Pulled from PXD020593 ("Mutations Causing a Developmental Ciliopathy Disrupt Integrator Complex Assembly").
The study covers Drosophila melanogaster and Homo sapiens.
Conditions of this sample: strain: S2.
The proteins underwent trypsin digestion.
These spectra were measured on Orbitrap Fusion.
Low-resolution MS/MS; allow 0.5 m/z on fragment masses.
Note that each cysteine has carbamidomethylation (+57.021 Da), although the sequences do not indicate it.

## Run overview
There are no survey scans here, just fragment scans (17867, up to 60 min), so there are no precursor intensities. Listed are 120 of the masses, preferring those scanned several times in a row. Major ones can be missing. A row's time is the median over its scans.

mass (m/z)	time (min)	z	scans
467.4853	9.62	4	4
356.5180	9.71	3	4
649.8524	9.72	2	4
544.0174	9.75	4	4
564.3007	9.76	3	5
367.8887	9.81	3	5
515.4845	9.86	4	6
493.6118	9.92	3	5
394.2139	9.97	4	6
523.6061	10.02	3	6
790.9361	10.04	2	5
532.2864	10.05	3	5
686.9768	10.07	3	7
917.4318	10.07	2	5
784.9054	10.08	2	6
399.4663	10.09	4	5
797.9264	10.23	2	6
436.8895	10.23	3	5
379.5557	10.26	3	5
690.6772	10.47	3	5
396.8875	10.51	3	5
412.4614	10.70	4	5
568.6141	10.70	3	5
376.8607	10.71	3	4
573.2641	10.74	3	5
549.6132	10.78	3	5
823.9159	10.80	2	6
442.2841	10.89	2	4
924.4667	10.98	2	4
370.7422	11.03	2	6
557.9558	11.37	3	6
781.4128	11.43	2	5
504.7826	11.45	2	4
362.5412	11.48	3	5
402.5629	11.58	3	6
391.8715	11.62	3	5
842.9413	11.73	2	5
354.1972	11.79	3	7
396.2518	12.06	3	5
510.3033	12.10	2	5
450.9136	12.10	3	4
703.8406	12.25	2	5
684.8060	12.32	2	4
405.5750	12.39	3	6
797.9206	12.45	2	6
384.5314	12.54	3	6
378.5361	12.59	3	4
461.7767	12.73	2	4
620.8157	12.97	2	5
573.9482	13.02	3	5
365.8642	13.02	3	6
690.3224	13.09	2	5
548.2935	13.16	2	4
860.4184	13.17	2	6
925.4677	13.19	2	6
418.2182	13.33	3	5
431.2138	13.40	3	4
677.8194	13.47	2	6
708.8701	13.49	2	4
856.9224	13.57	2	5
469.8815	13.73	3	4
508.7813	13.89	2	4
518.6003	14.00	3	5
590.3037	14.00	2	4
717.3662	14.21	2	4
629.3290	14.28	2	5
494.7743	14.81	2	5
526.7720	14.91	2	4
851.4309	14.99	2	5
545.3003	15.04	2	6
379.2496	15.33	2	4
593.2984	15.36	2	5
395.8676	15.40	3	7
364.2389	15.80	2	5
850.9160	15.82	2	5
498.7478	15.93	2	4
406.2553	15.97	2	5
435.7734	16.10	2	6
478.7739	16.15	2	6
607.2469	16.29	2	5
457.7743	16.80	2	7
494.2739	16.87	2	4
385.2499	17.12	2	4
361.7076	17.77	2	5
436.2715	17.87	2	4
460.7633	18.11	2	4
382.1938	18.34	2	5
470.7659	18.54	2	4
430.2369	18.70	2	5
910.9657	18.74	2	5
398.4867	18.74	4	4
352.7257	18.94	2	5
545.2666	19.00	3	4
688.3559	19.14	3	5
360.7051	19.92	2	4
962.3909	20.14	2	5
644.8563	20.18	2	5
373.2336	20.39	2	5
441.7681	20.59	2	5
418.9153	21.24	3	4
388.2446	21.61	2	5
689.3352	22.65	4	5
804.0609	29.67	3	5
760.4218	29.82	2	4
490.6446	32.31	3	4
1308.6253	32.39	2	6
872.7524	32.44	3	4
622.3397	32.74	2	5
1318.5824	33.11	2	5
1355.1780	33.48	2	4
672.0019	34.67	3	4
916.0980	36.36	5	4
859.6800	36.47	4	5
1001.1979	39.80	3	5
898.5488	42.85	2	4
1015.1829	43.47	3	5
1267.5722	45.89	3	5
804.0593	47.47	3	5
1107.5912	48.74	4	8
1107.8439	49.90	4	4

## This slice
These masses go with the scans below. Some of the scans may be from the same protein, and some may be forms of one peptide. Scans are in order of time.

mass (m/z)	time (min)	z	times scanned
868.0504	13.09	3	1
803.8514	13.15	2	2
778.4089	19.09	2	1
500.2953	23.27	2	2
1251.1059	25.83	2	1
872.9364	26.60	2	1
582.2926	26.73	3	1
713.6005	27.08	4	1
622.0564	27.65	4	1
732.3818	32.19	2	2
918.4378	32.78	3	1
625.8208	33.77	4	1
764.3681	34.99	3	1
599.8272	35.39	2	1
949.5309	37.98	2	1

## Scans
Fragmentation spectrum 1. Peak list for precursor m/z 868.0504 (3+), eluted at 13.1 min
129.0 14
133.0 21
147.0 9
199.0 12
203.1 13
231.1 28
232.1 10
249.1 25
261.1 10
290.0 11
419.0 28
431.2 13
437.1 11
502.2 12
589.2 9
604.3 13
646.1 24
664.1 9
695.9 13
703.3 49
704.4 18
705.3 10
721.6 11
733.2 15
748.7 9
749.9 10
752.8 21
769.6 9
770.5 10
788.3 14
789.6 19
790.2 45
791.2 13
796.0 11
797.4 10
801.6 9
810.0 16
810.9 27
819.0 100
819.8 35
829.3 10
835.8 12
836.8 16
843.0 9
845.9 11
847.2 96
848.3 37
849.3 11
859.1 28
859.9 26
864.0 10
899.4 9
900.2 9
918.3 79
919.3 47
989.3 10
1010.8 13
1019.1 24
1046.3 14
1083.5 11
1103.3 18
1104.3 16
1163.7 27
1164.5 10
Peak annotations:
mz,ion
431.2,y4
502.2,y5 +A
589.2,y6 +S
646.1,y7 +G
703.3,y8 +G
790.2,y9 +S
847.2,y10 +G
918.3,y11 +A
989.3,y12 +A
1046.3,y13 +G
1103.3,y14 +G
801.6,y18 2+
1019.1,y22 2+
1083.5,y23 2+ +E
1163.7,y24 2+ +C
437.1,b3 +EFC
843.0,b15 2+
829.3,y10-H2O
900.2,y11-H2O
419.0,b3-H2O
249.1,a2
704.4,y8 M+1
791.2,y9 M+1
848.3,y10 M+1
919.3,y11 M+1
1104.3,y14 M+1
Assignment: EFCESNPHIQQEGGAAGSGGSAGQAR (prob. 0.99)
From: Chromodomain-helicase-DNA-binding protein Mi-2 homolog (Mi-2, O97159)

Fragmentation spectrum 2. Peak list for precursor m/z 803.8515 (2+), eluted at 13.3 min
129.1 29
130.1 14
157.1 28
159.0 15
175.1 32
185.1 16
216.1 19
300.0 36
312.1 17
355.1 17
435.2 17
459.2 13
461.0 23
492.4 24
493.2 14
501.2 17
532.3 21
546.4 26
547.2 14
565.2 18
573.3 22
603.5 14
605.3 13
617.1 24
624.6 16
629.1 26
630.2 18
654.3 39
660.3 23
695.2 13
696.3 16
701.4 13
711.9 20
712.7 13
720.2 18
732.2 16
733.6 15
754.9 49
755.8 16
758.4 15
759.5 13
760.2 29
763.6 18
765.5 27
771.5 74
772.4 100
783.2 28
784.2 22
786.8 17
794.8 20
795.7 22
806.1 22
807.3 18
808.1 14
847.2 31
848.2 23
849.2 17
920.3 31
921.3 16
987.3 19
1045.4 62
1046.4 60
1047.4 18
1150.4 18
Peak annotations:
mz,ion
175.1,y1 +R
312.1,y2 +H
459.2,y3 +M[Oxidation]
629.1,y5 +GI
654.3,y10 2+
711.9,y11 2+ +D
185.1,b2 +AL
300.0,b3 +D
605.3,b5-H2O
435.2,a4
157.1,a2 or y1-H2O
760.2,y6 or b6
847.2,y7 or b7
794.8,precursor-H2O 2+
Assignment: ALDYCHSMGIM[Oxidation]HR (prob. 0.95)
From: Casein kinase II subunit alpha (CkIIalpha, P08181) (or a close relative)

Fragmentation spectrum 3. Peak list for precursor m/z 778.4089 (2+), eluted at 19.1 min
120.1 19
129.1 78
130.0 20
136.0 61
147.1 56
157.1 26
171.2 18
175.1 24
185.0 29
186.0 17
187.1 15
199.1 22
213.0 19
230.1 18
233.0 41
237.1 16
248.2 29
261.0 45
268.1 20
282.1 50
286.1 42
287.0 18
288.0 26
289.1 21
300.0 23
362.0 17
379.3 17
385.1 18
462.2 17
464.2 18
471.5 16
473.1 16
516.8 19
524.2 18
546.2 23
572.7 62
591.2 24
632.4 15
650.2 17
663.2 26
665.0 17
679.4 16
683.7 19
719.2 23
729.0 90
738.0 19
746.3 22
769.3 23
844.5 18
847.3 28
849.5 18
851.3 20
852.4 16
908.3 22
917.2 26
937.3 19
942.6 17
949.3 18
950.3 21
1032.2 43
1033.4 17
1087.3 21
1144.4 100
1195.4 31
Peak annotations:
mz,ion
147.1,y1 +K
248.2,y2 +T
524.2,y4 +YI
738.0,y6 +VD
917.2,b8
1032.2,b9 +D
1195.4,b10 +Y
129.1,y1-H2O
230.1,y2-H2O
233.0,b2-H2O
769.3,precursor-H2O 2+
136.0,immonium Y
1033.4,b9 M+1
Assignment: SYRPNISVDYITK (prob. 0.99)
From: LD18192p (B3DNL8)

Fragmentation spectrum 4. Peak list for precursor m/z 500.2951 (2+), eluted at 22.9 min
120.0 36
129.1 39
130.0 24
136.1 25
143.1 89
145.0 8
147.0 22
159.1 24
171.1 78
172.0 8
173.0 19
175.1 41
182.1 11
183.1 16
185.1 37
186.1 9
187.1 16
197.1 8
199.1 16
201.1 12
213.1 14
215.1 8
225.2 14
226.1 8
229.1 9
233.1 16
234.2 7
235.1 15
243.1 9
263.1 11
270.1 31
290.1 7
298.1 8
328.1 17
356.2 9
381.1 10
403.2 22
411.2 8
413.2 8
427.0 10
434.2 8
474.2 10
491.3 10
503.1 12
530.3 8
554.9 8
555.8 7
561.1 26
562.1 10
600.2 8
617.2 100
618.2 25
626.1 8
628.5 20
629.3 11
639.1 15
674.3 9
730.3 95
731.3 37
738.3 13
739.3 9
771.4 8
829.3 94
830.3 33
Peak annotations:
mz,ion
175.1,y1 +R
290.1,y2 +D
403.2,y3 +I
617.2,y5 +DV
730.3,y6 +L
829.3,y7 +V
171.1,b2 +AV
270.1,b3 +V
600.2,y5-NH3
143.1,a2
491.3,precursor-H2O 2+
618.2,y5 M+1
731.3,y6 M+1
830.3,y7 M+1
Assignment: AVVLDVIDR (prob. 0.99)
From: RE65257p (kin17, Q8SXR2)

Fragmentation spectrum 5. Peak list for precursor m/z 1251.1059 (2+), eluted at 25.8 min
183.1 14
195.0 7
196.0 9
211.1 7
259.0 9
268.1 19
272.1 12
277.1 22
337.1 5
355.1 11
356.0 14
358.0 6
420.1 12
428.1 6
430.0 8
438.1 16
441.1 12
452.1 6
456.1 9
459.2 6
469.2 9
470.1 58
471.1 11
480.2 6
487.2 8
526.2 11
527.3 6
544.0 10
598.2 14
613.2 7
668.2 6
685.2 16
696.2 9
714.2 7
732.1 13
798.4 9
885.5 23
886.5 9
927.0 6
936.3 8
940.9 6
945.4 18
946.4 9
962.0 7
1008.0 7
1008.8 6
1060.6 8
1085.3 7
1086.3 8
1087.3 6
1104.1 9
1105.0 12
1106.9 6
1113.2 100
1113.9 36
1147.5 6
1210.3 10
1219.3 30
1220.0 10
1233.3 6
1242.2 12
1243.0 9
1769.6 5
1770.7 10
Peak annotations:
mz,ion
272.1,y2 +PR
470.1,y4 +PT
598.2,y5 +K
685.2,y6 +S
798.4,y7 +L
945.4,y8 +F
1060.6,y9 +D
1147.5,y10 +S
1769.6,y15
885.5,y15 2+
1008.0,y18 2+ +GST
1113.2,y20 2+ +PL
277.1,b2 +EM[Oxidation]
487.2,b4 +PL
544.0,b5 +G
732.1,b7 +ST
355.1,y3-H2O
452.1,y4-H2O
668.2,y6-NH3
927.0,y16-H2O 2+
1104.1,y20-H2O 2+
259.0,b2-H2O
469.2,b4-H2O
526.2,b5-H2O
613.2,b6-H2O
714.2,b7-H2O
459.2,a4
356.0,b3-H2O or y3-NH3
1242.2,precursor-H2O 2+
471.1,y4 M+1
946.4,y8 M+1
Assignment: EM[Oxidation]PLGSTPYQAYSDFLSKPTPR (prob. 0.99)
From: Small ribosomal subunit protein uS5 (RpS2, P31009)

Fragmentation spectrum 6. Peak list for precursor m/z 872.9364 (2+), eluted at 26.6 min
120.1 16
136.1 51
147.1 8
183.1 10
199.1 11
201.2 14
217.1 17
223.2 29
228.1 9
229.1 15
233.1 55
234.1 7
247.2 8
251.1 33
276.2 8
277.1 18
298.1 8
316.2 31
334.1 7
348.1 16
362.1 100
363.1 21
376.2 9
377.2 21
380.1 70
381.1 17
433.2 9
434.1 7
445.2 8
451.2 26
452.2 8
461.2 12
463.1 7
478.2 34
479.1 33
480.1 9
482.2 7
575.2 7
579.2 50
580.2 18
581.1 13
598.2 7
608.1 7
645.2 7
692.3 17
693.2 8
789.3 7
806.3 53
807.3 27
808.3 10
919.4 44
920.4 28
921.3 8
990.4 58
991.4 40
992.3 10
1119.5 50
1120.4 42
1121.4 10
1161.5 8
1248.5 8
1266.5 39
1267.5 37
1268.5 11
Peak annotations:
mz,ion
147.1,y1 +K
276.2,y2 +E
377.2,y3 +T
478.2,y4 +T
579.2,y5 +T
692.3,y6 +I
806.3,y7 +N
919.4,y8 +I
990.4,y9 +A
1119.5,y10 +E
1266.5,y11 +F
251.1,b2 +YS
380.1,b3 +E
789.3,y7-NH3
1248.5,y11-H2O
362.1,b3-H2O
608.1,b5-H2O
598.2,a5
451.2,a4 or y8-H2O 2+
461.2,b4-H2O or y4-NH3
120.1,immonium F
363.1,b3-H2O M+1
381.1,b3 M+1
580.2,y5 M+1
693.2,y6 M+1
807.3,y7 M+1
920.4,y8 M+1
991.4,y9 M+1
1120.4,y10 M+1
Assignment: YSEVFEAINITTTEK (prob. 0.99)
From: Casein kinase II subunit alpha (CkIIalpha, P08181)

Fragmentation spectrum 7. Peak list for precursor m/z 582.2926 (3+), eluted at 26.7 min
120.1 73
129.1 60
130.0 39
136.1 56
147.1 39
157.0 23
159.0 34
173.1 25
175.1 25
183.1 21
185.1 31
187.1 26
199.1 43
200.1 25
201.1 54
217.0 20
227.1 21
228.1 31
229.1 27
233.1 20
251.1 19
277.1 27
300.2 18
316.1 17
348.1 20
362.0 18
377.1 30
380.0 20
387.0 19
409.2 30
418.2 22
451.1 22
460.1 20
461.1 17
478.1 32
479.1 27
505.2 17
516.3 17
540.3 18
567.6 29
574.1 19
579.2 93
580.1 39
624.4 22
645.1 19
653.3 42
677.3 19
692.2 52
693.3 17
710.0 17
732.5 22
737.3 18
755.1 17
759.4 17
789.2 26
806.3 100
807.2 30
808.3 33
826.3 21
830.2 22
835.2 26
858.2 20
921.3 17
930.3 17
The same neutral mass as scan 6, at another charge and at about the same time. The peaks in common include that scan's b2, b3, y1, y3, y4, y5, y6 and y7.
Peak annotations:
mz,ion
147.1,y1 +K
377.1,y3 +TE
478.1,y4 +T
579.2,y5 +T
692.2,y6 +I
806.3,y7 +N
251.1,b2 +YS
380.0,b3 +E
755.1,b6 +VFE
826.3,b7 +A
129.1,y1-H2O
362.0,b3-H2O
921.3,b8-H2O
451.1,a4 or y8-H2O 2+
460.1,y8 2+ or y4-H2O
120.1,immonium F
136.1,immonium Y
580.1,y5 M+1
693.3,y6 M+1
807.2,y7 M+1
Assignment: YSEVFEAINITTTEK (prob. 0.99)
From: Casein kinase II subunit alpha (CkIIalpha, P08181)

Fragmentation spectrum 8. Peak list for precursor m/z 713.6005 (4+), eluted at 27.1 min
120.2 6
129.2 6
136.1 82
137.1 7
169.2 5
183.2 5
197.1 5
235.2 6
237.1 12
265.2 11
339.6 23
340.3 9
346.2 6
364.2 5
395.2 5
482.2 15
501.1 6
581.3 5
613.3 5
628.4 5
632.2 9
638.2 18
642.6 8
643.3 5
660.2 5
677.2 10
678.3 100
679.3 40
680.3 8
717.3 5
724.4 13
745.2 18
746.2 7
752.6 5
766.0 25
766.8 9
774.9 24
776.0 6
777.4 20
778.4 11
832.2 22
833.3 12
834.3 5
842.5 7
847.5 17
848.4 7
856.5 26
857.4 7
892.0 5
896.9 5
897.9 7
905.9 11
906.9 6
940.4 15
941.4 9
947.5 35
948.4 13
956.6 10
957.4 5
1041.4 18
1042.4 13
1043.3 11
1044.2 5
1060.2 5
Peak annotations:
mz,ion
395.2,y3 +TFK
482.2,y4 +S
581.3,y5 +V
678.3,y6 +P
339.6,y6 2+
777.4,y7 +V
940.4,y8 +Y
1041.4,y9 +T
501.1,b4
745.2,b6 +ED
832.2,b7 +S
642.6,b11 2+
724.4,b12 2+ +Y
774.9,b13 2+ +T
856.5,b14 2+ +Y
905.9,b15 2+ +V
956.6,b16 2+ +T
638.2,b16 3+
660.2,y6-H2O
766.0,b13-H2O 2+
947.5,b16-H2O 2+
679.3,y6 M+1
746.2,b6 M+1
778.4,y7 M+1
833.3,b7 M+1
941.4,y8 M+1
1042.4,y9 M+1
Assignment: RNDDEDSPNKLYTYVTYVPVSTFK (prob. 0.99)
From: Large ribosomal subunit protein eL31 (RpL31, Q9V597)

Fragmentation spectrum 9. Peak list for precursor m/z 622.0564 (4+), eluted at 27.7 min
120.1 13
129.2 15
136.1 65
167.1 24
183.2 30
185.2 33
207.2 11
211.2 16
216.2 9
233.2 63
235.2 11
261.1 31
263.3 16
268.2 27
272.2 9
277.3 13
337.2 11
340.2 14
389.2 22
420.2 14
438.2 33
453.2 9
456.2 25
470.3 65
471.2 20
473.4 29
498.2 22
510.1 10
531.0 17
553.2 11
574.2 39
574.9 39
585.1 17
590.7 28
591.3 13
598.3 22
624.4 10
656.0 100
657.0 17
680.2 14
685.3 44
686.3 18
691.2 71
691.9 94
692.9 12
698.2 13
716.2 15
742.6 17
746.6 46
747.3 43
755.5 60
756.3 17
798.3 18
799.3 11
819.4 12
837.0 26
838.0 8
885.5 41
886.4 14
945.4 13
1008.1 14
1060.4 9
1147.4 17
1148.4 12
Compared with scan 5, the neutral mass is about 16.00 Da lighter. Shared peaks include scan 5's y4, y5, y6, y7, y8, y9, y15 2+ and y18 2+. Shifted by that mass: that scan's b2 to 261.1, b7 to 716.2.
Peak annotations:
mz,ion
272.2,y2 +PR
470.3,y4 +PT
598.3,y5 +K
685.3,y6 +S
798.3,y7 +L
945.4,y8 +F
473.4,y8 2+
1060.4,y9 +D
531.0,y9 2+
574.2,y10 2+ +S
656.0,y11 2+ +Y
691.2,y12 2+ +A
755.5,y13 2+ +Q
837.0,y14 2+ +Y
885.5,y15 2+ +P
1008.1,y18 2+ +GST
742.6,y20 3+ +PL
261.1,b2 +EM
716.2,b7
510.1,b5-H2O
233.2,a2
453.2,b4-H2O or y4-NH3
120.1,immonium F
136.1,immonium Y
686.3,y6 M+1
799.3,y7 M+1
Assignment: EMPLGSTPYQAYSDFLSKPTPR (prob. 0.99)
From: Small ribosomal subunit protein uS5 (RpS2, P31009)

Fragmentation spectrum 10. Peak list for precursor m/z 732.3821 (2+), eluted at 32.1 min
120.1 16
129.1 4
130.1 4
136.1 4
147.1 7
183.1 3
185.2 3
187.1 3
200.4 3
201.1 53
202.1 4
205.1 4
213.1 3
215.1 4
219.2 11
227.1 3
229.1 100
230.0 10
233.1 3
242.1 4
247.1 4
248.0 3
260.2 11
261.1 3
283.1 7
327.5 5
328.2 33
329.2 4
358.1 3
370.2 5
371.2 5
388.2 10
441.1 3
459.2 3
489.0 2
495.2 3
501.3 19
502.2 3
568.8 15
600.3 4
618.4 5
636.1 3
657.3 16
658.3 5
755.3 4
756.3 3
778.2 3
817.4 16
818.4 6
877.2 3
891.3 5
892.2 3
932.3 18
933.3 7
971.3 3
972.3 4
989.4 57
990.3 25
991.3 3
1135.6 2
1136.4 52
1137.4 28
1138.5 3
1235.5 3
Peak annotations:
mz,ion
147.1,y1 +K
989.4,y8
495.2,y8 2+
1136.4,y9 +F
568.8,y9 2+
215.1,b2 +DV
328.2,b3 +L
129.1,y1-H2O
229.1,y2-NH3
971.3,y8-H2O
972.3,y8-NH3
187.1,a2
120.1,immonium F
990.3,y8 M+1
1137.4,y9 M+1
Assignment: DVLFNLCENLVK (prob. 0.45)
From: Intraflagellar transport protein 172 homolog (IFT172, Q9UG01, Homo sapiens), if the peptide is right

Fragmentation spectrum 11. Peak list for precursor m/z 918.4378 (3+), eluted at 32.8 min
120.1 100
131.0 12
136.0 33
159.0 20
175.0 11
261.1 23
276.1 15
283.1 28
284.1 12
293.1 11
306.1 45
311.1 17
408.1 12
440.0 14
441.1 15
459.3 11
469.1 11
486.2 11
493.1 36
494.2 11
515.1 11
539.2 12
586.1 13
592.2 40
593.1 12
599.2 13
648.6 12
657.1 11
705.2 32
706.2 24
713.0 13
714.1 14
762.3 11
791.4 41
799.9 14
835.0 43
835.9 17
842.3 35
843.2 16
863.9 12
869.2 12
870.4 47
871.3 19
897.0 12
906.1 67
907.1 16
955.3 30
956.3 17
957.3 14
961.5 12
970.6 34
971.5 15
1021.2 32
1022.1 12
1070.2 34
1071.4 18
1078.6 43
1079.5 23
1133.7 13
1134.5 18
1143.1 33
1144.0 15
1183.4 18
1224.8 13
Peak annotations:
mz,ion
175.0,y1 +R
493.1,y4 +GTC
592.2,y5 +V
705.2,y6 +I
842.3,y7 +H
955.3,y8 +L
1070.2,y9 +D
1183.4,y10 +L
791.4,y14 2+
835.0,y15 2+ +S
870.4,y16 2+ +A
906.1,y17 2+ +A
970.6,y18 2+ +E
1021.2,y19 2+ +T
1078.6,y20 2+ +D
1143.1,y21 2+ +E
1224.8,y22 2+ +Y
159.0,b2 +SA
306.1,b3 +F
469.1,b4 +Y
713.0,b6 +ED
131.0,a2
441.1,a4
120.1,immonium F
136.0,immonium Y
494.2,y4 M+1
593.1,y5 M+1
843.2,y7 M+1
1071.4,y9 M+1
Assignment: SAFYEDTEAASGIDLLDLHIVGTCR (prob. 0.99)
From: LD18192p (B3DNL8)

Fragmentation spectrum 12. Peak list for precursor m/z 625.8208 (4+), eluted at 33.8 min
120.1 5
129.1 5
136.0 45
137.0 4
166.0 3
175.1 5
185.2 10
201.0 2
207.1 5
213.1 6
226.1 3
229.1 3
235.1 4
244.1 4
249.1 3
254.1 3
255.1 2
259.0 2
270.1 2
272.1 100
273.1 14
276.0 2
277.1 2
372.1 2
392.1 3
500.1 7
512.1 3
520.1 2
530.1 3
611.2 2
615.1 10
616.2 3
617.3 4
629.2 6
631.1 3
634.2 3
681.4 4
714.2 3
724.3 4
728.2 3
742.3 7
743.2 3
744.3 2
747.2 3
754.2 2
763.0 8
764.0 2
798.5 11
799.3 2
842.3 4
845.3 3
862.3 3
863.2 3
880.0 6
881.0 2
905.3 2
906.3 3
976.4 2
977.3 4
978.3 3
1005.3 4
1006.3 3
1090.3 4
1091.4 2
Peak annotations:
mz,ion
175.1,y1 +R
272.1,y2 +P
615.1,y5 +DLD
728.2,y6 +I
842.3,y7 +N
1005.3,y8 +Y
681.4,y11 2+ +LDK
798.5,y13 2+ +AY
880.0,y14 2+ +Y
213.1,b2 +VL
270.1,b3 +G
629.2,b6 +TEE
742.3,b7 +L
905.3,b8 +Y
976.4,b9 +A
254.1,y2-H2O
611.2,b6-H2O
724.3,b7-H2O
185.2,a2
136.0,immonium Y
616.2,y5 M+1
743.2,b7 M+1
1006.3,y8 M+1
Assignment: VLGTEELYAYLDKYNIDLDPR (prob. 0.99)
From: Casein kinase II subunit alpha (CkIIalpha, P08181)

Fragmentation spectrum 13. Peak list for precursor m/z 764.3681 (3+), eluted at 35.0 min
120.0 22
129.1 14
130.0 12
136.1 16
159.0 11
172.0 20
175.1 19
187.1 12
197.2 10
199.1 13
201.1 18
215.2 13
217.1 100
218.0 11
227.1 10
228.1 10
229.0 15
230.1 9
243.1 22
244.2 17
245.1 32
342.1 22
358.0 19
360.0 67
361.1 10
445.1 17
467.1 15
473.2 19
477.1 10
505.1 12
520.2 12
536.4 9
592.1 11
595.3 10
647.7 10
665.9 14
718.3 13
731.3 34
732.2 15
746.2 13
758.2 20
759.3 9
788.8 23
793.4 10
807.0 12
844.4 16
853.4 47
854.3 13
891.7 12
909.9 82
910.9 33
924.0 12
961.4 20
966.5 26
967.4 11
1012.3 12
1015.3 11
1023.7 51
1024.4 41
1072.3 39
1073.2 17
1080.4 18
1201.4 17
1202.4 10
Peak annotations:
mz,ion
175.1,y1 +R
467.1,y3 +YE
595.3,y4 +K
758.2,y5 +Y
1015.3,y7 +EQ
1072.3,y8 +G
1201.4,y9 +E
731.3,y11 2+ +FL
788.8,y12 2+ +D
853.4,y13 2+ +E
909.9,y14 2+ +L
966.5,y15 2+ +I
1023.7,y16 2+ +D
1080.4,y17 2+ +L
245.1,b2 +ML
360.0,b3 +D
473.2,b4 +I
342.1,b3-H2O
217.1,a2
445.1,a4
120.0,immonium F
136.1,immonium Y
361.1,b3 M+1
759.3,y5 M+1
1073.2,y8 M+1
1202.4,y9 M+1
Assignment: MLDILEDFLEGEQYKYER (prob. 0.99)
From: Chromodomain-helicase-DNA-binding protein Mi-2 homolog (Mi-2, O97159)

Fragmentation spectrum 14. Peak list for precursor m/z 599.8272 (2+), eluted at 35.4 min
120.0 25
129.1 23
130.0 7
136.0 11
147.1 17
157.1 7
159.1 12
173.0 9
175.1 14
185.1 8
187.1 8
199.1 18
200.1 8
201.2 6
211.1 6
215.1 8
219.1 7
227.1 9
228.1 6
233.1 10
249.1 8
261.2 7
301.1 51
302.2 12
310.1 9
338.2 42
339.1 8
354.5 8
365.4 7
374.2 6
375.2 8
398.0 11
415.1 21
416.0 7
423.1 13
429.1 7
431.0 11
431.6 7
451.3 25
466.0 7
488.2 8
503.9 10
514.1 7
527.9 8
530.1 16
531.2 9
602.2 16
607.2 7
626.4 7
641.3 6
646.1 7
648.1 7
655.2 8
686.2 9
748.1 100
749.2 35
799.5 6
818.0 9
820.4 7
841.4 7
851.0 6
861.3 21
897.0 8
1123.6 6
Peak annotations:
mz,ion
147.1,y1 +K
301.1,y3 +PG
415.1,y4 +N
530.1,y5 +D
748.1,y7 +FA
861.3,y8 +L
338.2,b3 +[Gln->pyro-Glu]-QLL
451.3,b4 +L
187.1,y2-NH3
310.1,a3
423.1,a4
641.3,a6
120.0,immonium F
416.0,y4 M+1
749.2,y7 M+1
Assignment: [Gln->pyro-Glu]-QLLLFADNPGK (prob. 0.99)
From: RE65257p (kin17, Q8SXR2)

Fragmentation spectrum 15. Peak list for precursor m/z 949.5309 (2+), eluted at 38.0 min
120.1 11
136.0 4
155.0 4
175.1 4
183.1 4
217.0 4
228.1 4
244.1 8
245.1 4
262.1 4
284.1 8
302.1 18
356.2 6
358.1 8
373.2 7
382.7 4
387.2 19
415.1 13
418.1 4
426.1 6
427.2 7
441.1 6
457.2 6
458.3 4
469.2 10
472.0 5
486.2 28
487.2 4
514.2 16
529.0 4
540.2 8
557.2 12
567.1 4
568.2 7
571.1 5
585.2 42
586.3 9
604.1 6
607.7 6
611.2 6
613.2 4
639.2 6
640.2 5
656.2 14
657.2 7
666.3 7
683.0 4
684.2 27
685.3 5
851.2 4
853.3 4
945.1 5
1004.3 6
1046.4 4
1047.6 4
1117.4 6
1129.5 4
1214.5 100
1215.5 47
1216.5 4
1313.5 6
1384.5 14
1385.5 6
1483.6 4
Peak annotations:
mz,ion
175.1,y1 +R
604.1,y4 +NWE
1004.3,y8
1117.4,y9 +L
1214.5,y10 +P
607.7,y10 2+
1313.5,y11 +V
1384.5,y12 +A
1483.6,y13 +V
155.0,b2 +GP
302.1,b3 +F
415.1,b4 +L
514.2,b5 +V
585.2,b6 +A
684.2,b7 +V
472.0,y3-H2O
284.1,b3-H2O
567.1,b6-H2O
666.3,b7-H2O
387.2,a4
486.2,a5
557.2,a6
656.2,a7
120.1,immonium F
586.3,b6 M+1
1215.5,y10 M+1
1385.5,y12 M+1
Assignment: GPFLVAVPLSTLVNWER (prob. 0.99)
From: Chromodomain-helicase-DNA-binding protein Mi-2 homolog (Mi-2, O97159)

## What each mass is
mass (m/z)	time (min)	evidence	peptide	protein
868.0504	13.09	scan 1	EFCESNPHIQQEGGAAGSGGSAGQAR	Mi-2
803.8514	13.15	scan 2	ALDYCHSMGIM[Oxidation]HR	CkIIalpha (or a close relative)
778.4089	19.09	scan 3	SYRPNISVDYITK	LD18192p (B3DNL8)
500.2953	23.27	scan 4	AVVLDVIDR	kin17
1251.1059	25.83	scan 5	EM[Oxidation]PLGSTPYQAYSDFLSKPTPR	RpS2
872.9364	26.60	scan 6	YSEVFEAINITTTEK	CkIIalpha
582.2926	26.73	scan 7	YSEVFEAINITTTEK	CkIIalpha
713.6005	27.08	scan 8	RNDDEDSPNKLYTYVTYVPVSTFK	RpL31
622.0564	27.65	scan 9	EMPLGSTPYQAYSDFLSKPTPR	RpS2
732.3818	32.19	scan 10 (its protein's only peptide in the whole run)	DVLFNLCENLVK (only a guess)	IFT172, if the peptide is right (rests on one peptide)
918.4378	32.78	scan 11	SAFYEDTEAASGIDLLDLHIVGTCR	LD18192p (B3DNL8)
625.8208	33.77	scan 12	VLGTEELYAYLDKYNIDLDPR	CkIIalpha
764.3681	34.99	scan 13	MLDILEDFLEGEQYKYER	Mi-2
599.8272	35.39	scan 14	[Gln->pyro-Glu]-QLLLFADNPGK	kin17
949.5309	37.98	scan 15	GPFLVAVPLSTLVNWER	Mi-2

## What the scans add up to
- Scans 1, 13 and 15: 3 peptides of Chromodomain-helicase-DNA-binding protein Mi-2 homolog (Mi-2, O97159). These scans cover residues 184-209, 780-796 and 1080-1097 of its 1982 residues.
- Scans 2, 6, 7 and 12: 3 peptides of Casein kinase II subunit alpha (CkIIalpha, P08181). These scans cover residues 48-62, 141-153 and 246-266 of its 336 residues. 1 of the peptides could also come from a close relative.
- Scans 3 and 11: 2 peptides of LD18192p (B3DNL8). These scans cover residues 685-709 and 903-915 of its 953 residues.
- Scans 4 and 14: 2 peptides of RE65257p (kin17, Q8SXR2). These scans cover residues 53-63 and 298-306 of its 390 residues.